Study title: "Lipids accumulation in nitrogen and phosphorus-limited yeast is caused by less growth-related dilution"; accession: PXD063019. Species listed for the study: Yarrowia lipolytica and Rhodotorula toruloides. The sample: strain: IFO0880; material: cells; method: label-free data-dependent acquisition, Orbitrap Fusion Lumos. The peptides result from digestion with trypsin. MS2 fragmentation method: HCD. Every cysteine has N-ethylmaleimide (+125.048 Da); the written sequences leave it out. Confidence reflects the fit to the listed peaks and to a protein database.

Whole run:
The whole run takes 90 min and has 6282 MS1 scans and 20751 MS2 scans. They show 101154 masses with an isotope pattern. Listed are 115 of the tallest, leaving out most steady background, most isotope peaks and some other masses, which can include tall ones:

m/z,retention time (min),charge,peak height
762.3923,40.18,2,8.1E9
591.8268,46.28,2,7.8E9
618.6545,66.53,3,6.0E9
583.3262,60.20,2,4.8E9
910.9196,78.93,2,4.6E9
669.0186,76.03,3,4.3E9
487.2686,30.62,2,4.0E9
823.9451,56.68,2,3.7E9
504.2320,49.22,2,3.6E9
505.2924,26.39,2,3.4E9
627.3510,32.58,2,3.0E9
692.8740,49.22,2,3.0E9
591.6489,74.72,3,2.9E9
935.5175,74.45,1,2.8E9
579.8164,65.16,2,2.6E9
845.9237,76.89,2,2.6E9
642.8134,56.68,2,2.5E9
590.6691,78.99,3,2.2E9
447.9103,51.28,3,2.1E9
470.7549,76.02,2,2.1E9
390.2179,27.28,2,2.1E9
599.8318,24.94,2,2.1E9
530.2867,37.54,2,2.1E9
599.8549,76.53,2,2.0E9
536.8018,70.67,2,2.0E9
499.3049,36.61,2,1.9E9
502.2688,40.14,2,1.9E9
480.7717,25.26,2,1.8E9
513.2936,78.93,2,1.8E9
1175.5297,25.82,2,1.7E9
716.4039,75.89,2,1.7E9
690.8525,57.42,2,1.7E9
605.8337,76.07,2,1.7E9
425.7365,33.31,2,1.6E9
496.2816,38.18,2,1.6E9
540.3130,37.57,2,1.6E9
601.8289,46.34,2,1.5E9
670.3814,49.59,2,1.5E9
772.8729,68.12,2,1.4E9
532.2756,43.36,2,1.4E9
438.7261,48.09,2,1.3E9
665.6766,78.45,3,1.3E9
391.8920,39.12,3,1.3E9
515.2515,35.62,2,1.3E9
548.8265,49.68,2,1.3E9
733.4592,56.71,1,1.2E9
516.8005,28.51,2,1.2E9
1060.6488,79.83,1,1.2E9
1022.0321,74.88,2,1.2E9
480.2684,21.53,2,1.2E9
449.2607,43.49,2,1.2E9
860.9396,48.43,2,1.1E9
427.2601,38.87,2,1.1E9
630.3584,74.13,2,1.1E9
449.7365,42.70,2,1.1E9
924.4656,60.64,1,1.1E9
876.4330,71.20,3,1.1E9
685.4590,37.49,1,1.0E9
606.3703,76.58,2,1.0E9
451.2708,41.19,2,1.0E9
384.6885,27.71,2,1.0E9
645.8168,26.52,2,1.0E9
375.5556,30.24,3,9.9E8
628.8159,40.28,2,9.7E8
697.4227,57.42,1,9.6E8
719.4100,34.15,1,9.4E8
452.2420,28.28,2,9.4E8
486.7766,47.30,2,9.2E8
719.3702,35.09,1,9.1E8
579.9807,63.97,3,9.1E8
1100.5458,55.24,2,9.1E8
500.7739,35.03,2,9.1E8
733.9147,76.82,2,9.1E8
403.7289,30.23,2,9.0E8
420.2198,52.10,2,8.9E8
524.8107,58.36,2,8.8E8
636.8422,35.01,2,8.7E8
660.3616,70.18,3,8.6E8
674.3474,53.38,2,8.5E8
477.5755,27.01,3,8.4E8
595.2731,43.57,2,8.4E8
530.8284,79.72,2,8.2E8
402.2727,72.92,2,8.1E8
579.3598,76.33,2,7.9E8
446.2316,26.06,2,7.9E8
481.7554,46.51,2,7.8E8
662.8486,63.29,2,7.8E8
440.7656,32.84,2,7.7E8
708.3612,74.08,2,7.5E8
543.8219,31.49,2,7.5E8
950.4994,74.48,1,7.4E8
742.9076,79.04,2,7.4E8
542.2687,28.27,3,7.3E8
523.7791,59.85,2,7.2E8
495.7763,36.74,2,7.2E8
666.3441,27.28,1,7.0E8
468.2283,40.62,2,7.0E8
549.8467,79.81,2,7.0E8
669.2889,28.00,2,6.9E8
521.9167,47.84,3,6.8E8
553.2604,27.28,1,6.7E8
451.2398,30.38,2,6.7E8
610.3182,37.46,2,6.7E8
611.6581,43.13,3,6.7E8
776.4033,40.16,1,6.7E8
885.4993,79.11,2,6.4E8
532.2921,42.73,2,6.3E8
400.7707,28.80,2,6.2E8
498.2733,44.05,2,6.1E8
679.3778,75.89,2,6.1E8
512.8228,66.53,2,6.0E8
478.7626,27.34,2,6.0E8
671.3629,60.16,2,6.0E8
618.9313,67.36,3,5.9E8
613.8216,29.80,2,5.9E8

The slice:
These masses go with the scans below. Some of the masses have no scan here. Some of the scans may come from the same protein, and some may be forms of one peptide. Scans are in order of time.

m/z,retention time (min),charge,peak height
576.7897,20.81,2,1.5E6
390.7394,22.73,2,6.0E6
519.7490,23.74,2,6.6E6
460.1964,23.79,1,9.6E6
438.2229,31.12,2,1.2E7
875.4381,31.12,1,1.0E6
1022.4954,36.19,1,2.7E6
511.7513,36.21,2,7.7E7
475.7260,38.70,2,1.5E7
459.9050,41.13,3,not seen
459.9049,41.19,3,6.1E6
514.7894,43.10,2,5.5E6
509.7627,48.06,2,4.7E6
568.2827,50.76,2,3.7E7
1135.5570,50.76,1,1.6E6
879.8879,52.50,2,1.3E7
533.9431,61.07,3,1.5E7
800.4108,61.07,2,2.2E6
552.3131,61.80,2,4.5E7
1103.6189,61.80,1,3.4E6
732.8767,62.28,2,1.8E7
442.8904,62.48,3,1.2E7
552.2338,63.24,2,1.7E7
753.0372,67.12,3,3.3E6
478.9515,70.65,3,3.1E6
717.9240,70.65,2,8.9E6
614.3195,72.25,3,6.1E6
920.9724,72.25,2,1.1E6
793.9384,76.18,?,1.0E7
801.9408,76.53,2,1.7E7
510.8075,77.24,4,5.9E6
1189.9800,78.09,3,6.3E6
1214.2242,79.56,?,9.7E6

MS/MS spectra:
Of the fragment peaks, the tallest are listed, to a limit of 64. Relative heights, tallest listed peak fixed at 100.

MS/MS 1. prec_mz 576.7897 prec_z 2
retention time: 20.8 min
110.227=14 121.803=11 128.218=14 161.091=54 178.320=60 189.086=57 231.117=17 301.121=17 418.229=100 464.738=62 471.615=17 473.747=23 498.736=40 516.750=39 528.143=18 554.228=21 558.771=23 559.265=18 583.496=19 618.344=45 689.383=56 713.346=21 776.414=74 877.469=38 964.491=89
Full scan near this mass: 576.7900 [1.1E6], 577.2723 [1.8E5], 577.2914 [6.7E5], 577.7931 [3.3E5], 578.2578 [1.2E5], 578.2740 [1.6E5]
Identified fragments: [(418.23, "y4"), (618.34, "y6"), (689.38, "y7"), (776.41, "y8"), (877.47, "y9"), (964.49, "y10"), (189.09, "b2"), (473.75, "y10-H2O++"), (161.09, "a2")]
Best hit: TSSTSASLPSSK
Estimated probability: 99%

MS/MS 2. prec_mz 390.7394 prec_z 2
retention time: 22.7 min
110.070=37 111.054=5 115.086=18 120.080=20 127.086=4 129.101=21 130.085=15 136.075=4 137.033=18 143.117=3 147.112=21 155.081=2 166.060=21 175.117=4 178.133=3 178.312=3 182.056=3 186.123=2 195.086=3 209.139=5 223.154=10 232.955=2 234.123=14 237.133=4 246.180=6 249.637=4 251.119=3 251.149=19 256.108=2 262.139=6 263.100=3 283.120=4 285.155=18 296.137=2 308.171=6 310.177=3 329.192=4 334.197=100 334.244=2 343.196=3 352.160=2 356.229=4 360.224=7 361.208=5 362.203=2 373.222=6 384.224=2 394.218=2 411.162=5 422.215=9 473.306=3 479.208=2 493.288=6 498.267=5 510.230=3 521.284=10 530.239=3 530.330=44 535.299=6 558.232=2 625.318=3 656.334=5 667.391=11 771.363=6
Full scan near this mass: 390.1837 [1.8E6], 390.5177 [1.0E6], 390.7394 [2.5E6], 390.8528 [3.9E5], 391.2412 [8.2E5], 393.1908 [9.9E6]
Identified fragments: [(147.11, "y1"), (246.18, "y2"), (360.22, "y3"), (473.31, "y4"), (530.33, "y5"), (667.39, "y6"), (334.20, "y6++"), (251.15, "b2"), (308.17, "b3"), (535.30, "b5"), (129.10, "y1-H2O"), (130.09, "y1-NH3"), (343.20, "y3-NH3"), (223.15, "a2"), (195.09, "HG internal"), (285.16, "GIN internal"), (384.22, "GINV internal"), (422.22, "HGIN internal"), (110.07, "Imm-H")]
Best hit: IHGINVK
Estimated probability: 99%

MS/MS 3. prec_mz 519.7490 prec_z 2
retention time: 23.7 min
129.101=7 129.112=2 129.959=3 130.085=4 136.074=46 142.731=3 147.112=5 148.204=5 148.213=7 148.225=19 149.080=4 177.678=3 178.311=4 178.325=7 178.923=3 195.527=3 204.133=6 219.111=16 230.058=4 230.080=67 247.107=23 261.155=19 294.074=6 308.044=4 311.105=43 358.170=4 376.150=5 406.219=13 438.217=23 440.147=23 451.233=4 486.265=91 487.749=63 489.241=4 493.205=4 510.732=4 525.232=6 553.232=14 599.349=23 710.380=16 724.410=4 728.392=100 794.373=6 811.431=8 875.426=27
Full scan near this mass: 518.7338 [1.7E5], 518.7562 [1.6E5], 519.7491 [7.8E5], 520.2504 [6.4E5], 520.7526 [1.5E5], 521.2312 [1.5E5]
Identified fragments: [(147.11, "y1"), (204.13, "y2"), (261.16, "y3"), (486.27, "y5"), (599.35, "y6"), (728.39, "y7"), (875.43, "y8"), (438.22, "y8++"), (311.11, "b2"), (440.15, "b3"), (553.23, "b4"), (129.10, "y1-H2O"), (130.09, "y1-NH3"), (710.38, "y7-H2O"), (811.43, "y8-CH4SO"), (406.22, "y8-CH4SO++"), (247.11, "b2-CH4SO"), (376.15, "b3-CH4SO"), (525.23, "a4"), (487.75, "precursor-CH4SO++"), (136.07, "Imm-Y")]
Best hit: YM[+15.9949]ELPQGGK
Estimated probability: 99%

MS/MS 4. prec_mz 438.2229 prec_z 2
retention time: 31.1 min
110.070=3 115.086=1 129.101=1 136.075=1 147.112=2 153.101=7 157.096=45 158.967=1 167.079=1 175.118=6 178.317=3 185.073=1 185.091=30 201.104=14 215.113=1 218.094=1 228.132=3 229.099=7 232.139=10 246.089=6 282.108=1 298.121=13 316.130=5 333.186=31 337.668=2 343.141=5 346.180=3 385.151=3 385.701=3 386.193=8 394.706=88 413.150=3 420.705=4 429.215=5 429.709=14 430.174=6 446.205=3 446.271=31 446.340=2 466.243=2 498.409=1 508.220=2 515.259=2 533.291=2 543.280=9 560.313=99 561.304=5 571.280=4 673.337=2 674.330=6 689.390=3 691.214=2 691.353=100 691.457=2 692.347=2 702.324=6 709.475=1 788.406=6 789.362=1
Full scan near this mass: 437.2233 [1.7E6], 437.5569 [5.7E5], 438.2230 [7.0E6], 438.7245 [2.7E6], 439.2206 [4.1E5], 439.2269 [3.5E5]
Identified fragments: [(175.12, "y1"), (232.14, "y2"), (333.19, "y3"), (446.27, "y4"), (560.31, "y5"), (691.35, "y6"), (346.18, "y6++"), (788.41, "y7"), (394.71, "y7++"), (185.09, "b2"), (316.13, "b3"), (430.17, "b4"), (215.11, "y2-NH3"), (673.34, "y6-H2O"), (674.33, "y6-NH3"), (337.67, "y6-NH3++"), (385.70, "y7-H2O++"), (386.19, "y7-NH3++"), (167.08, "b2-H2O"), (298.12, "b3-H2O"), (413.15, "b4-NH3"), (157.10, "a2"), (429.22, "precursor-H2O++"), (429.71, "precursor-NH3++"), (201.10, "PM-CO internal"), (218.09, "MN-CO internal"), (228.13, "NL internal"), (229.10, "PM internal"), (246.09, "MN internal"), (343.14, "PMN internal")]
Best hit: SPMNLTGR
Estimated probability: 99%

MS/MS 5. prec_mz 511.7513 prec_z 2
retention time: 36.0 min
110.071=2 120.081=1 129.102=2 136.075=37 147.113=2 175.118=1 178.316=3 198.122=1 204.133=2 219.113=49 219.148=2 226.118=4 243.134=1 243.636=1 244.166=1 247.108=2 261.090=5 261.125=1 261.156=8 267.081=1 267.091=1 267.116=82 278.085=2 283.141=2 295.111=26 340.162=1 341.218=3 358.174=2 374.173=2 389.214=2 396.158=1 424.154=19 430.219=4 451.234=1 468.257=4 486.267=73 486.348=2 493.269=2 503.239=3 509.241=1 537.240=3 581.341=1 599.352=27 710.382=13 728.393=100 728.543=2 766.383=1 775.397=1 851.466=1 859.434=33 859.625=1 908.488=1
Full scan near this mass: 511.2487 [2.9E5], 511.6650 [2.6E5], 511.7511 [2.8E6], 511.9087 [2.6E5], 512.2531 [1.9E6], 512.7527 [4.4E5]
Against scan 3, the neutral mass is about 16.00 Da lighter. Shared peaks include scan 3's y1, y2, y3, y5, y6 and y7. Moved by the same mass, divided by the ion's charge: scan 3's b2 to 295.11, b3 to 424.15, b4 to 537.24, y8 to 859.43, y8++ to 430.22.
Identified fragments: [(147.11, "y1"), (204.13, "y2"), (261.16, "y3"), (389.21, "y4"), (486.27, "y5"), (243.64, "y5++"), (599.35, "y6"), (728.39, "y7"), (859.43, "y8"), (430.22, "y8++"), (295.11, "b2"), (424.15, "b3"), (537.24, "b4"), (129.10, "y1-H2O"), (710.38, "y7-H2O"), (267.12, "a2"), (396.16, "a3"), (509.24, "a4"), (503.24, "precursor-NH3++"), (198.12, "PQ-CO internal"), (226.12, "PQ internal"), (243.13, "EL internal"), (261.09, "ME internal"), (283.14, "PQG internal"), (340.16, "PQGG internal"), (374.17, "MEL internal"), (136.08, "Imm-Y")]
Best hit: YMELPQGGK
Estimated probability: 99%

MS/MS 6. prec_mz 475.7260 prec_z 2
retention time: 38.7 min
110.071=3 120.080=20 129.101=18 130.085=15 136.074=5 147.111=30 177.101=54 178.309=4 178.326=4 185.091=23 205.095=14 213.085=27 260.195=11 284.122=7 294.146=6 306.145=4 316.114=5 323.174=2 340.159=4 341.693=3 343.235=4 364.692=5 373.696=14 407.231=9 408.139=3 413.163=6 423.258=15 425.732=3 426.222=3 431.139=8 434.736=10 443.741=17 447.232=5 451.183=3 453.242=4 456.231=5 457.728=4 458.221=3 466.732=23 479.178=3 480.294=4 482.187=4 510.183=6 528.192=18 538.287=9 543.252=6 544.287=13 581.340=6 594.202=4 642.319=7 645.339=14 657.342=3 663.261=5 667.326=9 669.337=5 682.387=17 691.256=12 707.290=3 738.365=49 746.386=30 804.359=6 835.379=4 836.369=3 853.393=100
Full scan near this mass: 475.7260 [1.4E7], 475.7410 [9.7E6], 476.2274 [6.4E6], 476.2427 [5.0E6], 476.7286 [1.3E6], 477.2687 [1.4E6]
Identified fragments: [(147.11, "y1"), (260.20, "y2"), (423.26, "y3"), (538.29, "y4"), (667.33, "y5"), (738.37, "y6"), (853.39, "y7"), (213.09, "b2"), (284.12, "b3"), (413.16, "b4"), (528.19, "b5"), (691.26, "b6"), (129.10, "y1-H2O"), (130.09, "y1-NH3"), (835.38, "y7-H2O"), (836.37, "y7-NH3"), (510.18, "b5-H2O"), (185.09, "a2"), (663.26, "a6"), (316.11, "DAE internal"), (408.14, "EDY internal"), (431.14, "DAED internal"), (479.18, "AEDY internal"), (136.07, "Imm-Y")]
Best hit: PDAEDYLK
Estimated probability: 99%

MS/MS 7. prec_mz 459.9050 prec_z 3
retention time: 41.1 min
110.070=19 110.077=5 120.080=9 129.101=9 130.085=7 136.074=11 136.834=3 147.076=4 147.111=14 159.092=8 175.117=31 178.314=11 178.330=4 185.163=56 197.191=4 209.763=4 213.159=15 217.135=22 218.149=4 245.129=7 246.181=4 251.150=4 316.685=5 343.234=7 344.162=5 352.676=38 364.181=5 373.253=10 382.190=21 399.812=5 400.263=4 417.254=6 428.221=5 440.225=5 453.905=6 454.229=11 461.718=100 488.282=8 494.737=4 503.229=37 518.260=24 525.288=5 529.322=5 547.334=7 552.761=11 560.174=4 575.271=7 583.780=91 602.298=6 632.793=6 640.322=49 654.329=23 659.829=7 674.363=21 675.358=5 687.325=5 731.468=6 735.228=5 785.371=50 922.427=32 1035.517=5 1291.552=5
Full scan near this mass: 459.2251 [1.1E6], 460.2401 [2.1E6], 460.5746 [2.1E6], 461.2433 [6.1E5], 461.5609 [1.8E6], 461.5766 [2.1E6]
Identified fragments: [(175.12, "y1"), (373.25, "y3"), (488.28, "y4"), (674.36, "y5"), (352.68, "b5++"), (503.23, "b7++"), (552.76, "b8++"), (602.30, "b9++"), (687.33, "b5-NH3"), (344.16, "b5-NH3++"), (453.91, "precursor-H2O+++"), (454.23, "precursor-NH3+++"), (120.08, "Imm-F"), (159.09, "Imm-W")]
Best hit: RFREDWDVVR
Estimated probability: 98%

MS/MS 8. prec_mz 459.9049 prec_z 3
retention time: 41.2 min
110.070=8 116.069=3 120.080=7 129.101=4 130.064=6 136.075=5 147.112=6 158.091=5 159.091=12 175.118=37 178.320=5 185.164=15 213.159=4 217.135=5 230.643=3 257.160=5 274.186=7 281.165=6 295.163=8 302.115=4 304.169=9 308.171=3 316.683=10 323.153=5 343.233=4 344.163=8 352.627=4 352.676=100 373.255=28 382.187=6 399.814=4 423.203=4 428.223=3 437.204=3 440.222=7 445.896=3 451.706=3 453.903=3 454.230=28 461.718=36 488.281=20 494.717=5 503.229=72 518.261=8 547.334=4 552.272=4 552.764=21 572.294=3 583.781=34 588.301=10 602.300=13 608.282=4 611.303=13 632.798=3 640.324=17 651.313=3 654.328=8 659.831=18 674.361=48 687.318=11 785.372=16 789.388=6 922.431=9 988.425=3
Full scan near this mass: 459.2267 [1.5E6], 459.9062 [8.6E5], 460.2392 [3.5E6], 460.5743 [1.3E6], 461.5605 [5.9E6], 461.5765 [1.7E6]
The same precursor as scan 7 and at about the same time. Shared peaks include that scan's b5++, b7++, b8++, b9++, y1, y3, y4 and y5.
Identified fragments: [(175.12, "y1"), (274.19, "y2"), (373.26, "y3"), (488.28, "y4"), (674.36, "y5"), (789.39, "y6"), (611.30, "y9++"), (230.64, "b3++"), (295.16, "b4++"), (352.68, "b5++"), (503.23, "b7++"), (552.76, "b8++"), (602.30, "b9++"), (158.09, "y1-NH3"), (257.16, "y2-NH3"), (572.29, "b4-NH3"), (687.32, "b5-NH3"), (344.16, "b5-NH3++"), (437.20, "b6-NH3++"), (988.43, "b7-NH3"), (494.72, "b7-NH3++"), (453.90, "precursor-H2O+++"), (454.23, "precursor-NH3+++"), (302.12, "DW internal"), (120.08, "Imm-F"), (159.09, "Imm-W")]
Best hit: RFREDWDVVR
Estimated probability: 99%

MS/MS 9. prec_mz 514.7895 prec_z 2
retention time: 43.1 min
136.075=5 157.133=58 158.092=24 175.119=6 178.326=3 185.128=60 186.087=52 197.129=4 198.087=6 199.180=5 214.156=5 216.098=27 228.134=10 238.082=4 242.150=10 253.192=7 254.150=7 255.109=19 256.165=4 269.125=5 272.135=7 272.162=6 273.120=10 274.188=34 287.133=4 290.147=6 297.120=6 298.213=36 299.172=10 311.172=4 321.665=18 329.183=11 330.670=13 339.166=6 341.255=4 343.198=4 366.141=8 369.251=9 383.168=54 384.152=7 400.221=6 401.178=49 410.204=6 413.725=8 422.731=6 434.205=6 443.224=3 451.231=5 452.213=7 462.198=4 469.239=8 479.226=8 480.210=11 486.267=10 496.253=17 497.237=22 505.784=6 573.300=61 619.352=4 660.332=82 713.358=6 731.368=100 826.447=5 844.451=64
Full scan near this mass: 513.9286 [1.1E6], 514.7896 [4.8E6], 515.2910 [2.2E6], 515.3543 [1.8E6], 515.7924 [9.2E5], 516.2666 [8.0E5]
Identified fragments: [(175.12, "y1"), (274.19, "y2"), (573.30, "y5"), (660.33, "y6"), (330.67, "y6++"), (731.37, "y7"), (844.45, "y8"), (422.73, "y8++"), (185.13, "b2"), (298.21, "b3"), (369.25, "b4"), (158.09, "y1-NH3"), (321.67, "y6-H2O++"), (713.36, "y7-H2O"), (826.45, "y8-H2O"), (413.73, "y8-H2O++"), (157.13, "a2"), (341.26, "a4"), (505.78, "precursor-H2O++"), (254.15, "LAS-H2O internal"), (272.16, "LAS internal")]
Best hit: ALLASPSDVR
Estimated probability: 99%

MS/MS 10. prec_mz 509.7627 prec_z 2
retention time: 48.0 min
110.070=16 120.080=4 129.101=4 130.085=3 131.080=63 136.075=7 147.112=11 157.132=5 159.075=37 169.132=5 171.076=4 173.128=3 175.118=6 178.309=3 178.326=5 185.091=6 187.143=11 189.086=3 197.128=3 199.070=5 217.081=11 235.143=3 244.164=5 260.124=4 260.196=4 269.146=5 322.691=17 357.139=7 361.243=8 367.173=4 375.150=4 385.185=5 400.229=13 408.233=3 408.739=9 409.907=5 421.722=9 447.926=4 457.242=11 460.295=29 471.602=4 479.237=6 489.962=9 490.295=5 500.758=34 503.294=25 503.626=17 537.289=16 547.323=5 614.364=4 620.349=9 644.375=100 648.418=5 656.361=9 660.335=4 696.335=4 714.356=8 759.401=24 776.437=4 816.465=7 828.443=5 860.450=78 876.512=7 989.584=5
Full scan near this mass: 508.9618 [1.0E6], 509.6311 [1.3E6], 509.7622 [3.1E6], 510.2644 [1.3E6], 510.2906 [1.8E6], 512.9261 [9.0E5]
Identified fragments: [(147.11, "y1"), (260.20, "y2"), (361.24, "y3"), (547.32, "y4"), (644.38, "y5"), (322.69, "y5++"), (759.40, "y6"), (860.45, "y7"), (159.08, "b2"), (260.12, "b3"), (375.15, "b4"), (129.10, "y1-H2O"), (130.09, "y1-NH3"), (421.72, "y7-H2O++"), (457.24, "y8-H2O++"), (357.14, "b4-H2O"), (131.08, "a2"), (500.76, "precursor-H2O++"), (189.09, "TD-CO internal"), (199.07, "TD-H2O internal"), (217.08, "TD internal"), (367.17, "PWT-H2O internal"), (385.19, "PWT internal")]
Best hit: SATDPWTIK
Estimated probability: 99%

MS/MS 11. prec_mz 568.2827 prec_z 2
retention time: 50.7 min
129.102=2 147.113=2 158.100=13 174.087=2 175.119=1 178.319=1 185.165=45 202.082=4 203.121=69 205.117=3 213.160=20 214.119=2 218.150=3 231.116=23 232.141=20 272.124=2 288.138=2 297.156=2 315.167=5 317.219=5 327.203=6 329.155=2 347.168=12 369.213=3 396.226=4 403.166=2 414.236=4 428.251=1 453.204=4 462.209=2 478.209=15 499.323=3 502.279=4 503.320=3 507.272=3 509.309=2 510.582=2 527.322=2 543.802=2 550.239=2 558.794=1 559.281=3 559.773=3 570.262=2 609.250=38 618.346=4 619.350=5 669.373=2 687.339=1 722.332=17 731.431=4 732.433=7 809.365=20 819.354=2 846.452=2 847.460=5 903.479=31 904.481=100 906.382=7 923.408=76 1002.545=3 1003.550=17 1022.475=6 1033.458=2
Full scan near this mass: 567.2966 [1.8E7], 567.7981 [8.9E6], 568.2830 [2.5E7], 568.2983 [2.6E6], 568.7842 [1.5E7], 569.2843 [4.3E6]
Identified fragments: [(175.12, "y1"), (232.14, "y2"), (347.17, "y3"), (478.21, "y4"), (609.25, "y5"), (722.33, "y6"), (809.37, "y7"), (923.41, "y8"), (462.21, "y8++"), (1022.48, "y9"), (213.16, "b2"), (327.20, "b3"), (414.24, "b4"), (527.32, "b5"), (329.16, "y3-H2O"), (906.38, "y8-NH3"), (453.20, "y8-H2O++"), (396.23, "b4-H2O"), (509.31, "b5-H2O"), (185.17, "a2"), (499.32, "a5"), (559.28, "precursor-H2O++"), (559.77, "precursor-NH3++"), (174.09, "NS-CO internal"), (202.08, "NS internal"), (214.12, "VN internal"), (297.16, "NSL-H2O internal"), (315.17, "NSL internal")]
Best hit: LVNSLMMN[+0.9840]GR
Estimated probability: 99%

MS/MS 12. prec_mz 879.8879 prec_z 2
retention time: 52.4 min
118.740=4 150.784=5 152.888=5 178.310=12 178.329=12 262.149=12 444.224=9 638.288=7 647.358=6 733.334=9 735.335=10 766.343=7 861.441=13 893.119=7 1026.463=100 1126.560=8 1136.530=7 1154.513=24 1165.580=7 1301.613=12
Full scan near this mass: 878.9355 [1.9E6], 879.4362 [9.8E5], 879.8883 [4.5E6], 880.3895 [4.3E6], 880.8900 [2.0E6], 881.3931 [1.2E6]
Identified fragments: [(262.15, "y2"), (638.29, "y6"), (766.34, "y7"), (1026.46, "y9"), (1154.51, "y10"), (1301.61, "y11"), (735.34, "y13++"), (1136.53, "y10-H2O"), (444.22, "PAFQ internal")]
Best hit: SDSPAFQPYQGGFDSR
Estimated probability: 90%

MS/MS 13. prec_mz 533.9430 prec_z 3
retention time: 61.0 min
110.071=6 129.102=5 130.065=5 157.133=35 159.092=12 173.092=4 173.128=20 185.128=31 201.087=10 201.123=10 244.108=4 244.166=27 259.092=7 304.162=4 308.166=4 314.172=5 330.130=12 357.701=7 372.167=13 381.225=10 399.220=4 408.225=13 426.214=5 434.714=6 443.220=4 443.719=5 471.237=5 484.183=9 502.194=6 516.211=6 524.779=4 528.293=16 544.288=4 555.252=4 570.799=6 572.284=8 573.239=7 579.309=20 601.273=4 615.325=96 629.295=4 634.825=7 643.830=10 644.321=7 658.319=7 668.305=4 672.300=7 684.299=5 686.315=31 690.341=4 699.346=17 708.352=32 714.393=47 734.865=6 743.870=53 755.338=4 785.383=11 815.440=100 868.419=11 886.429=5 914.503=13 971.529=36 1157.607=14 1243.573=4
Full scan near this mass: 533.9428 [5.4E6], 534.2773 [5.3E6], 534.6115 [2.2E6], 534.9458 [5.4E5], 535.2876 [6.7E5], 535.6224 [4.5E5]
Identified fragments: [(244.17, "y2"), (381.23, "y3"), (528.29, "y4"), (615.33, "y5"), (308.17, "y5++"), (714.39, "y6"), (357.70, "y6++"), (815.44, "y7"), (408.23, "y7++"), (914.50, "y8"), (971.53, "y9"), (1157.61, "y10"), (579.31, "y10++"), (643.83, "y11++"), (708.35, "y12++"), (743.87, "y13++"), (185.13, "b2"), (314.17, "b3"), (629.30, "b5"), (686.32, "b6"), (785.38, "b7"), (886.43, "b8"), (129.10, "y1-H2O"), (399.22, "y7-H2O++"), (570.80, "y10-NH3++"), (634.83, "y11-H2O++"), (699.35, "y12-H2O++"), (734.87, "y13-H2O++"), (668.31, "b6-H2O"), (868.42, "b8-H2O"), (157.13, "a2"), (658.32, "a6"), (173.09, "AE-CO internal"), (173.13, "VT-CO internal"), (201.09, "AE internal"), (201.12, "VT internal"), (244.11, "WG internal"), (259.09, "EE internal"), (330.13, "AEE internal"), (372.17, "SFH internal"), (471.24, "VSFH internal"), (502.19, "EEWG internal"), (516.21, "AEEW internal"), (110.07, "Imm-H"), (159.09, "Imm-W")]
Best hit: IAEEWGVTVSFHPK
Estimated probability: 99%

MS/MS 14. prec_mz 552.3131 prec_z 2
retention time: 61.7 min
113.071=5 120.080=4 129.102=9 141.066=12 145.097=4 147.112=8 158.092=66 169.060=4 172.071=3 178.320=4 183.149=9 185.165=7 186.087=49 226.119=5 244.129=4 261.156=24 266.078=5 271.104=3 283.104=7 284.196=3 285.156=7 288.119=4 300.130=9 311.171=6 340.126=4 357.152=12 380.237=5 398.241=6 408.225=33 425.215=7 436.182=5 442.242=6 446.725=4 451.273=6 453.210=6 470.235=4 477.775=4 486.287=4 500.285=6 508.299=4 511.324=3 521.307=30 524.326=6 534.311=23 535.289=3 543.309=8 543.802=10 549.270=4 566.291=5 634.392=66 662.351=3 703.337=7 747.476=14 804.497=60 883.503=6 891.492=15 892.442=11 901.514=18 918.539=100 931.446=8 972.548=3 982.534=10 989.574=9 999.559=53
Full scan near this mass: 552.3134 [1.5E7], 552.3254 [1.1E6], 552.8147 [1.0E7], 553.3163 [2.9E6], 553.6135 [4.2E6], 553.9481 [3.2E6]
Identified fragments: [(147.11, "y1"), (261.16, "y2"), (408.23, "y3"), (521.31, "y4"), (634.39, "y5"), (747.48, "y6"), (804.50, "y7"), (918.54, "y8"), (989.57, "y9"), (186.09, "b2"), (300.13, "b3"), (357.15, "b4"), (470.24, "b5"), (129.10, "y1-H2O"), (244.13, "y2-NH3"), (901.51, "y8-NH3"), (972.55, "y9-NH3"), (169.06, "b2-NH3"), (283.10, "b3-NH3"), (340.13, "b4-NH3"), (453.21, "b5-NH3"), (566.29, "b6-NH3"), (158.09, "a2"), (442.24, "a5"), (543.31, "precursor-H2O++"), (543.80, "precursor-NH3++"), (172.07, "NG internal"), (284.20, "GIL internal"), (285.16, "NGI internal"), (398.24, "NGIL internal"), (120.08, "Imm-F")]
Best hit: NANGILLFNK
Estimated probability: 99%

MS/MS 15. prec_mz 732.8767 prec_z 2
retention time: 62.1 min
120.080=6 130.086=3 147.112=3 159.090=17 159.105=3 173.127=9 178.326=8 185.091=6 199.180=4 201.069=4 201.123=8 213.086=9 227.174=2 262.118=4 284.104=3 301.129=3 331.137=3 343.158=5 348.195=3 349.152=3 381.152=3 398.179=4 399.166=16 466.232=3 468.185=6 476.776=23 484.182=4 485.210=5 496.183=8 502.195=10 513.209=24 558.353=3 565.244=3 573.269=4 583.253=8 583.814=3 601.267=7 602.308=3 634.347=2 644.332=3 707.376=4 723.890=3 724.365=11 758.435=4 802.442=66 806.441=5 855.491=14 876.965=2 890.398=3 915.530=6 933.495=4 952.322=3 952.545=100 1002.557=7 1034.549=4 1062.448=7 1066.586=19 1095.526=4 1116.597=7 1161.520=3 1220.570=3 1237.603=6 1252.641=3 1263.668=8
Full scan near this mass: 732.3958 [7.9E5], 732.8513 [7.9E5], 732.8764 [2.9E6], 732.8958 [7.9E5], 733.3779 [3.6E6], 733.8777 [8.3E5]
Identified fragments: [(147.11, "y1"), (558.35, "y6"), (758.44, "y8"), (855.49, "y9"), (952.55, "y10"), (476.78, "y10++"), (1066.59, "y11"), (213.09, "b2"), (399.17, "b3"), (513.21, "b4"), (130.09, "y1-NH3"), (381.15, "b3-H2O"), (496.18, "b4-NH3"), (185.09, "a2"), (485.21, "a4"), (724.37, "precursor-NH3++"), (301.13, "WN internal"), (398.18, "PWN internal"), (466.23, "PPAEA internal"), (159.09, "Imm-W")]
Best hit: DPWNPPAEAVAAVK
Estimated probability: 99%

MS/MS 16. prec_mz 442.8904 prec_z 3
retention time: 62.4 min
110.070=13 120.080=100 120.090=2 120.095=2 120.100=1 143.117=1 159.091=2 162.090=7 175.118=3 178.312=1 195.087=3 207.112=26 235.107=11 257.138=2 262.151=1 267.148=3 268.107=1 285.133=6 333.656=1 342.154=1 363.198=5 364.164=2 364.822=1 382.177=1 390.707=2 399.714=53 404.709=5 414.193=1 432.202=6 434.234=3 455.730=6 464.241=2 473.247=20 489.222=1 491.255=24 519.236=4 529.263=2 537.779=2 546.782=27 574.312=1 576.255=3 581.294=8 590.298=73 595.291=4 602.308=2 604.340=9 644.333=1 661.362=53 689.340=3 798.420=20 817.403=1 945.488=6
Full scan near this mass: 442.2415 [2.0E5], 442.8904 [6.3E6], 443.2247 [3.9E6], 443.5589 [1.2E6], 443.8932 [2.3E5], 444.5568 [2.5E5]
Identified fragments: [(175.12, "y1"), (262.15, "y2"), (363.20, "y3"), (434.23, "y4"), (491.26, "y5"), (604.34, "y6"), (661.36, "y7"), (798.42, "y8"), (399.71, "y8++"), (945.49, "y9"), (473.25, "y9++"), (546.78, "y10++"), (590.30, "y11++"), (235.11, "b2"), (382.18, "b3"), (333.66, "b5++"), (644.33, "y7-NH3"), (390.71, "y8-H2O++"), (464.24, "y9-H2O++"), (537.78, "y10-H2O++"), (581.29, "y11-H2O++"), (364.16, "b3-H2O"), (207.11, "a2"), (195.09, "HG internal"), (257.14, "FH-CO internal"), (285.13, "FH internal"), (342.15, "FHG internal"), (432.20, "FFH internal"), (489.22, "FFHG internal"), (519.24, "SFFH internal"), (110.07, "Imm-H"), (120.08, "Imm-F")]
Best hit: FSFFHGLGATSR
Estimated probability: 99%

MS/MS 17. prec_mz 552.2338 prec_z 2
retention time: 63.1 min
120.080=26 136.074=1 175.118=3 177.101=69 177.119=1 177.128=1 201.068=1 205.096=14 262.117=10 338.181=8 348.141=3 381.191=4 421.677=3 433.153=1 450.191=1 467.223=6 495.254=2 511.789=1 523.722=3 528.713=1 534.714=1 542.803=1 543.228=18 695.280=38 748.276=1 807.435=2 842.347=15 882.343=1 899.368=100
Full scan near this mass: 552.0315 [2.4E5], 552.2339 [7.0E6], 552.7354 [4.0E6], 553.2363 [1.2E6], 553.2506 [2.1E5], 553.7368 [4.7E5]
Identified fragments: [(175.12, "y1"), (338.18, "y2"), (467.22, "y3"), (695.28, "y4"), (348.14, "y4++"), (842.35, "y5"), (421.68, "y5++"), (899.37, "y6"), (450.19, "y6++"), (523.72, "y7++"), (205.10, "b2"), (262.12, "b3"), (882.34, "y6-NH3"), (748.28, "b6-H2O"), (177.10, "a2"), (543.23, "precursor-H2O++"), (433.15, "GFC internal"), (120.08, "Imm-F"), (136.07, "Imm-Y")]
Best hit: GFGFCEYR
Estimated probability: 99%

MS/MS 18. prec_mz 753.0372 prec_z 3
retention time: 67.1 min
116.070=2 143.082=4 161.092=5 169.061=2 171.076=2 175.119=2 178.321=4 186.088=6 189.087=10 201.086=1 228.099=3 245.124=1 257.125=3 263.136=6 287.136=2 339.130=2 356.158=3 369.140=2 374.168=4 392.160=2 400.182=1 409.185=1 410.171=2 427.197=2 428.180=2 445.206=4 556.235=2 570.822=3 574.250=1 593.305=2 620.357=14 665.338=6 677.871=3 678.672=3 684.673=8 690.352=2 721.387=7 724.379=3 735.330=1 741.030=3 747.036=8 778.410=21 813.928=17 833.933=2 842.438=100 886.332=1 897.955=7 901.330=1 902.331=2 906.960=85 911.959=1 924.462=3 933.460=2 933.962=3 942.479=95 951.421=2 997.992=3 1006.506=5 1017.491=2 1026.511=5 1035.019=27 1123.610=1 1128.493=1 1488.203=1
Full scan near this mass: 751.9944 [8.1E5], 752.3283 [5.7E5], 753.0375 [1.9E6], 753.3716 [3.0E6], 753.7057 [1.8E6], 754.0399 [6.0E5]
Identified fragments: [(175.12, "y1"), (724.38, "y6"), (570.82, "y9++"), (620.36, "y10++"), (677.87, "y11++"), (721.39, "y12++"), (778.41, "y13++"), (813.93, "y14++"), (842.44, "y15++"), (906.96, "y16++"), (942.48, "y17++"), (1006.51, "y18++"), (1035.02, "y19++"), (690.35, "y19+++"), (189.09, "b2"), (374.17, "b4"), (445.21, "b5"), (574.25, "b6"), (1123.61, "y9-NH3"), (833.93, "y15-NH3++"), (897.96, "y16-H2O++"), (933.96, "y17-NH3++"), (997.99, "y18-NH3++"), (1026.51, "y19-NH3++"), (171.08, "b2-H2O"), (228.10, "b3-H2O"), (356.16, "b4-H2O"), (427.20, "b5-H2O"), (428.18, "b5-NH3"), (556.24, "b6-H2O"), (161.09, "a2"), (747.04, "precursor-H2O+++"), (143.08, "AA internal"), (186.09, "GQ internal"), (201.09, "AE internal"), (257.13, "GQA internal"), (287.14, "TGQ internal")]
Best hit: STGQAEGANSDVFLRPAAYFR
Estimated probability: 99%

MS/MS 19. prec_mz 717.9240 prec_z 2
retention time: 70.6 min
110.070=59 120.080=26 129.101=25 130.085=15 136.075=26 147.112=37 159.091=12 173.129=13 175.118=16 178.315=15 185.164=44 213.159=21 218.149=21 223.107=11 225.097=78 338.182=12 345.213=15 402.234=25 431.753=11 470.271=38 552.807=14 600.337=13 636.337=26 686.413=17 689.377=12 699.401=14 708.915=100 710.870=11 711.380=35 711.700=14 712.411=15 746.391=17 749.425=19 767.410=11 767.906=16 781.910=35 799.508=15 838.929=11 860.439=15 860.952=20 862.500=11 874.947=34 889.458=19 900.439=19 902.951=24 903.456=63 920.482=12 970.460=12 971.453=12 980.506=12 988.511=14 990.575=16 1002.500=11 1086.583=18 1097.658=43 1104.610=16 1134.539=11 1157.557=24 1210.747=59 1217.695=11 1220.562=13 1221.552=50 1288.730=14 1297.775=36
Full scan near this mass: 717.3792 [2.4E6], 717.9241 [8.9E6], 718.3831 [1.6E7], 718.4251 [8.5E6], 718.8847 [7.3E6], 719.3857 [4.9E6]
Identified fragments: [(147.11, "y1"), (218.15, "y2"), (686.41, "y6"), (799.51, "y7"), (1097.66, "y10"), (1210.75, "y11"), (1297.78, "y12"), (225.10, "b2"), (338.18, "b3"), (636.34, "b6"), (749.43, "b7"), (862.50, "b8"), (431.75, "b8++"), (990.58, "b9"), (1104.61, "b10"), (552.81, "b10++"), (1217.70, "b11"), (1288.73, "b12"), (129.10, "y1-H2O"), (130.09, "y1-NH3"), (1086.58, "b10-H2O"), (600.34, "b11-H2O++"), (708.92, "precursor-H2O++"), (110.07, "Imm-H")]
Best hit: HSIGQILLQNLAK
Estimated probability: 99%

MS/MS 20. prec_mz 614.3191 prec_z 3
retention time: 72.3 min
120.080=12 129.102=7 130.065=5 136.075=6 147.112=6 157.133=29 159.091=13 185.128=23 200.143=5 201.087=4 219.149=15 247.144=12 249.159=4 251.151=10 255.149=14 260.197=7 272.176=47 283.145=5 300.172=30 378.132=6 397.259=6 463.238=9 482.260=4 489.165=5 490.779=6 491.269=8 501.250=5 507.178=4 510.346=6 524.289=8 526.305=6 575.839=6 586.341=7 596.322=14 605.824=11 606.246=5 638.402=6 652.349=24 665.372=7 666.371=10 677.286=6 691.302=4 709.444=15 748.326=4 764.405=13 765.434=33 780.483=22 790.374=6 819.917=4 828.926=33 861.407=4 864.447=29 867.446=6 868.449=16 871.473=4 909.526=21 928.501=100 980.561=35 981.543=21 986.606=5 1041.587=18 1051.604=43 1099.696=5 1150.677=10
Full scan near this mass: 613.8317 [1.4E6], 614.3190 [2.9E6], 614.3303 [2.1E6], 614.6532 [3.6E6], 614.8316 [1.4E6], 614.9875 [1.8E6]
Identified fragments: [(147.11, "y1"), (260.20, "y2"), (397.26, "y3"), (510.35, "y4"), (638.40, "y5"), (709.44, "y6"), (780.48, "y7"), (909.53, "y8"), (980.56, "y9"), (490.78, "y9++"), (1051.60, "y10"), (526.31, "y10++"), (1150.68, "y11"), (575.84, "y11++"), (764.41, "y14++"), (828.93, "y15++"), (864.45, "y16++"), (185.13, "b2"), (691.30, "b6"), (790.37, "b7"), (861.41, "b8"), (819.92, "y15-H2O++"), (157.13, "a2"), (378.13, "DDF internal"), (507.18, "EDDF internal"), (120.08, "Imm-F")]
Best hit: LAEDDFVAAEAAQLHLK
Estimated probability: 99%

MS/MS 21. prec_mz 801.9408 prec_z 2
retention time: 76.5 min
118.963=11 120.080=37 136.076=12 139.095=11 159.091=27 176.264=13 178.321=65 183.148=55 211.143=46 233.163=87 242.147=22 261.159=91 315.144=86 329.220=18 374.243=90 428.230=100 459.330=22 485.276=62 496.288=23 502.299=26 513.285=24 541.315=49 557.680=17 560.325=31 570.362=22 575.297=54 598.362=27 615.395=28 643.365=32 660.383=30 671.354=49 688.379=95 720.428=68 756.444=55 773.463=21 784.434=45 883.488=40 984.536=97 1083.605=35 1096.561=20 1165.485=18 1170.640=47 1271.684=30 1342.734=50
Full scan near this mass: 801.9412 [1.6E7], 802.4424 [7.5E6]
Identified fragments: [(720.43, "y6"), (883.49, "y7"), (984.54, "y8"), (1083.61, "y9"), (1170.64, "y10"), (1271.68, "y11"), (261.16, "b2"), (329.22, "y3-H2O"), (233.16, "a2"), (120.08, "Imm-F"), (136.08, "Imm-Y")]
Best hit: LFATSVTYPYLTVK
Estimated probability: 99%

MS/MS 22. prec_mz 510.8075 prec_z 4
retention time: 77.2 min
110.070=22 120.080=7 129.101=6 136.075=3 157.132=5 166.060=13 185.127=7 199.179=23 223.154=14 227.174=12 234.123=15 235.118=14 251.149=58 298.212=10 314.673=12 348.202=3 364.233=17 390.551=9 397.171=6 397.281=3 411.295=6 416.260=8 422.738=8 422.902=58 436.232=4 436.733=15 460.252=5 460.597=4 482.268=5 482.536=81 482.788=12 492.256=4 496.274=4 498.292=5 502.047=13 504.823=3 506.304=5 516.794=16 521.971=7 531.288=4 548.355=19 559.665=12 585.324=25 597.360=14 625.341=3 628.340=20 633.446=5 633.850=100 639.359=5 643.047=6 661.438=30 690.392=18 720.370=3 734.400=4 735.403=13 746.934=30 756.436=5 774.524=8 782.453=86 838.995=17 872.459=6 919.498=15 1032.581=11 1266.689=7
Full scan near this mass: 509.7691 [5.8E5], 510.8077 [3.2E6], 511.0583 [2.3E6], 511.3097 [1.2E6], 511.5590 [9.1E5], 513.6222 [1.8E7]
Identified fragments: [(416.26, "y3"), (531.29, "y4"), (628.34, "y5"), (314.67, "y5++"), (756.44, "y6"), (919.50, "y7"), (460.25, "y7++"), (1032.58, "y8"), (516.79, "y8++"), (585.32, "y9++"), (390.55, "y9+++"), (1266.69, "y10"), (633.85, "y10++"), (422.90, "y10+++"), (690.39, "y11++"), (460.60, "y11+++"), (746.93, "y12++"), (498.29, "y12+++"), (782.45, "y13++"), (521.97, "y13+++"), (839.00, "y14++"), (559.67, "y14+++"), (597.36, "y15+++"), (643.05, "y16+++"), (482.54, "y16++++"), (251.15, "b2"), (364.23, "b3"), (548.36, "b5"), (661.44, "b6"), (774.52, "b7"), (504.82, "b9++"), (625.34, "y10-NH3++"), (223.15, "a2"), (633.45, "a6"), (506.30, "precursor-H2O++++"), (157.13, "LA-CO internal"), (185.13, "LA internal"), (199.18, "LL-CO internal"), (227.17, "LL internal"), (235.12, "PH internal"), (298.21, "LLA internal"), (348.20, "LPH internal"), (411.30, "LLAL internal"), (639.36, "PHLYK internal"), (110.07, "Imm-H"), (136.08, "Imm-Y"), (482.79, "y16++++ isotope")]
Best hit: LHLLALLPHLYKPDQLR
Estimated probability: 99%

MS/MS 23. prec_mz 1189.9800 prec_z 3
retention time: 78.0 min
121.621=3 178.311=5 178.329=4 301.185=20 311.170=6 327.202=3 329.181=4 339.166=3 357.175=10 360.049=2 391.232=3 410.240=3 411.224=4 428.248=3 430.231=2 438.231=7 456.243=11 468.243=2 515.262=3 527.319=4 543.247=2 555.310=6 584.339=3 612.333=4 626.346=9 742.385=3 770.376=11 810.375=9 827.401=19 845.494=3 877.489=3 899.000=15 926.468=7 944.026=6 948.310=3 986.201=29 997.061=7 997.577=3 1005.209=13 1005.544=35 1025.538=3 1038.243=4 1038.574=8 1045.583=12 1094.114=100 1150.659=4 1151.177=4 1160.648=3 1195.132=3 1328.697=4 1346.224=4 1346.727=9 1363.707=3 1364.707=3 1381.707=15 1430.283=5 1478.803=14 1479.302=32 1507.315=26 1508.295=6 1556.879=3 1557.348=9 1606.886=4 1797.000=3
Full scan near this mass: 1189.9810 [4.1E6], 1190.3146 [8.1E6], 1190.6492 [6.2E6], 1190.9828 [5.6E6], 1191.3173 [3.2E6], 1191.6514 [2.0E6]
Identified fragments: [(301.19, "y3"), (430.23, "y4"), (626.35, "y6"), (1160.65, "y12"), (1797.00, "y19"), (899.00, "y19++"), (997.06, "y21++"), (1045.58, "y22++"), (1094.11, "y23++"), (1150.66, "y24++"), (1346.22, "y28++"), (1430.28, "y30++"), (1478.80, "y31++"), (1507.32, "y32++"), (357.18, "b4"), (456.24, "b5"), (555.31, "b6"), (612.33, "b7"), (877.49, "b10"), (1381.71, "b15"), (339.17, "b4-H2O"), (438.23, "b5-H2O"), (1363.71, "b15-H2O"), (329.18, "a4"), (428.25, "a5"), (527.32, "a6"), (584.34, "a7"), (327.20, "GGIV internal"), (391.23, "PPPV internal"), (1346.73, "y28++ isotope"), (1364.71, "b15-H2O isotope"), (1479.30, "y31++ isotope")]
Best hit: EGGIVVGPPAGGYNIPPPVPGATGPRPLPAGVPVEPGK
Estimated probability: 90%

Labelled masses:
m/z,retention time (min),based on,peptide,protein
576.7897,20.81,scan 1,TSSTSASLPSSK,SET domain-containing protein (A0A0K3CGZ3)
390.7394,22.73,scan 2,IHGINVK,Salivary gland secretion 1 (A0A0K3CM42)
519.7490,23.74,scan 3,YM[+15.9949]ELPQGGK,Glutamine synthetase (A0A061BC96)
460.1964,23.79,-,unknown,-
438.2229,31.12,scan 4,SPMNLTGR,Peptidyl-tRNA hydrolase-domain containing protein (A0A2T0ABL1)
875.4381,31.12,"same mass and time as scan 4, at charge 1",SPMNLTGR,Peptidyl-tRNA hydrolase-domain containing protein (A0A2T0ABL1)
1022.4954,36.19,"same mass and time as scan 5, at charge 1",YMELPQGGK,Glutamine synthetase (A0A061BC96)
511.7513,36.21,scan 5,YMELPQGGK,Glutamine synthetase (A0A061BC96)
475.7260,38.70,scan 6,PDAEDYLK,Salivary gland secretion 1 (A0A0K3CM42)
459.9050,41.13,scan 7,RFREDWDVVR,SET domain-containing protein (A0A0K3CGZ3)
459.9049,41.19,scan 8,RFREDWDVVR,SET domain-containing protein (A0A0K3CGZ3)
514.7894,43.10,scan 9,ALLASPSDVR,"BY PROTMAP: gi|472581913|gb|EMS19621.1| zinc finger, HIT-type protein [Rhodosporidium toruloides NP11] gi|647394958|emb|CDR36194.1| RHTO0S01e16314g1_1 [Rhodosporidium toruloides] (A0A0K3C8S2)"
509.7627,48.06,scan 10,SATDPWTIK,"Succinate dehydrogenase assembly factor 2, mitochondrial (A0A0K3C913)"
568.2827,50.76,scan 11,LVNSLMMN[+0.9840]GR,40S ribosomal protein s5 (A0A511KD00)
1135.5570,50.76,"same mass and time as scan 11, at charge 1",LVNSLMMN[+0.9840]GR,40S ribosomal protein s5 (A0A511KD00)
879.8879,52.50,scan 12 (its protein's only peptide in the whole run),SDSPAFQPYQGGFDSR,E3 ubiquitin-protein ligase (A0A0K3CEZ9) (rests on one peptide)
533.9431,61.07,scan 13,IAEEWGVTVSFHPK,Glutamine synthetase (A0A061BC96)
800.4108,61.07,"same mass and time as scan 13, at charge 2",IAEEWGVTVSFHPK,Glutamine synthetase (A0A061BC96)
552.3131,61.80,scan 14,NANGILLFNK,40S ribosomal protein s5 (A0A511KD00)
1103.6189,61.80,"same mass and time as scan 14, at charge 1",NANGILLFNK,40S ribosomal protein s5 (A0A511KD00)
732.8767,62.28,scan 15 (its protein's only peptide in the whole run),DPWNPPAEAVAAVK,"BY PROTMAP: gi|472582504|gb|EMS20190.1| endothelin-converting enzyme, metalloendopeptidase [Rhodosporidium toruloides NP11] gi|647402368|emb|CDR48622.1| RHTO0S19e00936g1_1 [Rhodosporidium toruloides] (A0A0K3CLF4) (rests on one peptide)"
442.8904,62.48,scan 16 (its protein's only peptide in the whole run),FSFFHGLGATSR,Arginine methyl transferase (A0A0K3CK60) (rests on one peptide)
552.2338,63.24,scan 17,GFGFCEYR,BY PROTMAP: gi|472588227|gb|EMS25699.1| cleavage stimulation factor subunit 2 [Rhodosporidium toruloides NP11] gi|647396013|emb|CDR38030.1| RHTO0S03e02080g1_1 [Rhodosporidium toruloides] (A0A0K3CFB7)
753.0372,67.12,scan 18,STGQAEGANSDVFLRPAAYFR,Glutamine synthetase (A0A061BC96)
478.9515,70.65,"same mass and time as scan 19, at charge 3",HSIGQILLQNLAK,Peptidyl-tRNA hydrolase-domain containing protein (A0A2T0ABL1)
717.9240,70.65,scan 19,HSIGQILLQNLAK,Peptidyl-tRNA hydrolase-domain containing protein (A0A2T0ABL1)
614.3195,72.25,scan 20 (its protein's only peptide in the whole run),LAEDDFVAAEAAQLHLK,Cyclin-like protein (A0A2T0A7S4) (rests on one peptide)
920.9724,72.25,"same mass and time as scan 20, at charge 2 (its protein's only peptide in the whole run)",LAEDDFVAAEAAQLHLK,Cyclin-like protein (A0A2T0A7S4) (rests on one peptide)
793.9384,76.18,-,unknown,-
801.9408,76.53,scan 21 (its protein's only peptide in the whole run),LFATSVTYPYLTVK,RHTO0S02e04610g1_1 (A0A061AGC0) (rests on one peptide)
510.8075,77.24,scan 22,LHLLALLPHLYKPDQLR,Salivary gland secretion 1 (A0A0K3CM42)
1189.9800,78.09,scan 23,EGGIVVGPPAGGYNIPPPVPGATGPRPLPAGVPVEPGK,BY PROTMAP: gi|472588227|gb|EMS25699.1| cleavage stimulation factor subunit 2 [Rhodosporidium toruloides NP11] gi|647396013|emb|CDR38030.1| RHTO0S03e02080g1_1 [Rhodosporidium toruloides] (A0A0K3CFB7)
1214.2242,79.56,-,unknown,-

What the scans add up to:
- Scans 1, 7 and 8: 2 peptides of SET domain-containing protein (FGENESH: predicted gene_7.108, A0A0K3CGZ3). These scans cover residues 106-117 and 210-219 of its 497 residues.
- Scans 2, 6 and 22: 3 peptides of Salivary gland secretion 1 (FGENESH: predicted gene_14.135, A0A0K3CM42). These scans cover residues 158-164, 299-315 and 462-469 of its 603 residues.
- Scans 3, 5, 13 and 18: 3 peptides of Glutamine synthetase (RHTO0S_13e04434g, A0A061BC96). These scans cover residues 19-27, 67-87 and 229-242 of its 360 residues.
- Scans 4 and 19: 2 peptides of Peptidyl-tRNA hydrolase-domain containing protein (AAT19DRAFT_14397, A0A2T0ABL1). These scans cover residues 30-42 and 95-102 of its 274 residues.
- Scans 11 and 14: 2 peptides of 40S ribosomal protein s5 (Rt10032_c05g2268, A0A511KD00). These scans cover residues 42-51 and 99-108 of its 231 residues.
- Scans 17 and 23: 2 peptides of BY PROTMAP: gi|472588227|gb|EMS25699.1| cleavage stimulation factor subunit 2 [Rhodosporidium toruloides NP11] gi|647396013|emb|CDR38030.1| RHTO0S03e02080g1_1 [Rhodosporidium toruloides] (FGENESH: predicted gene_8.115, A0A0K3CFB7). These scans cover residues 56-63 and 162-199 of its 434 residues.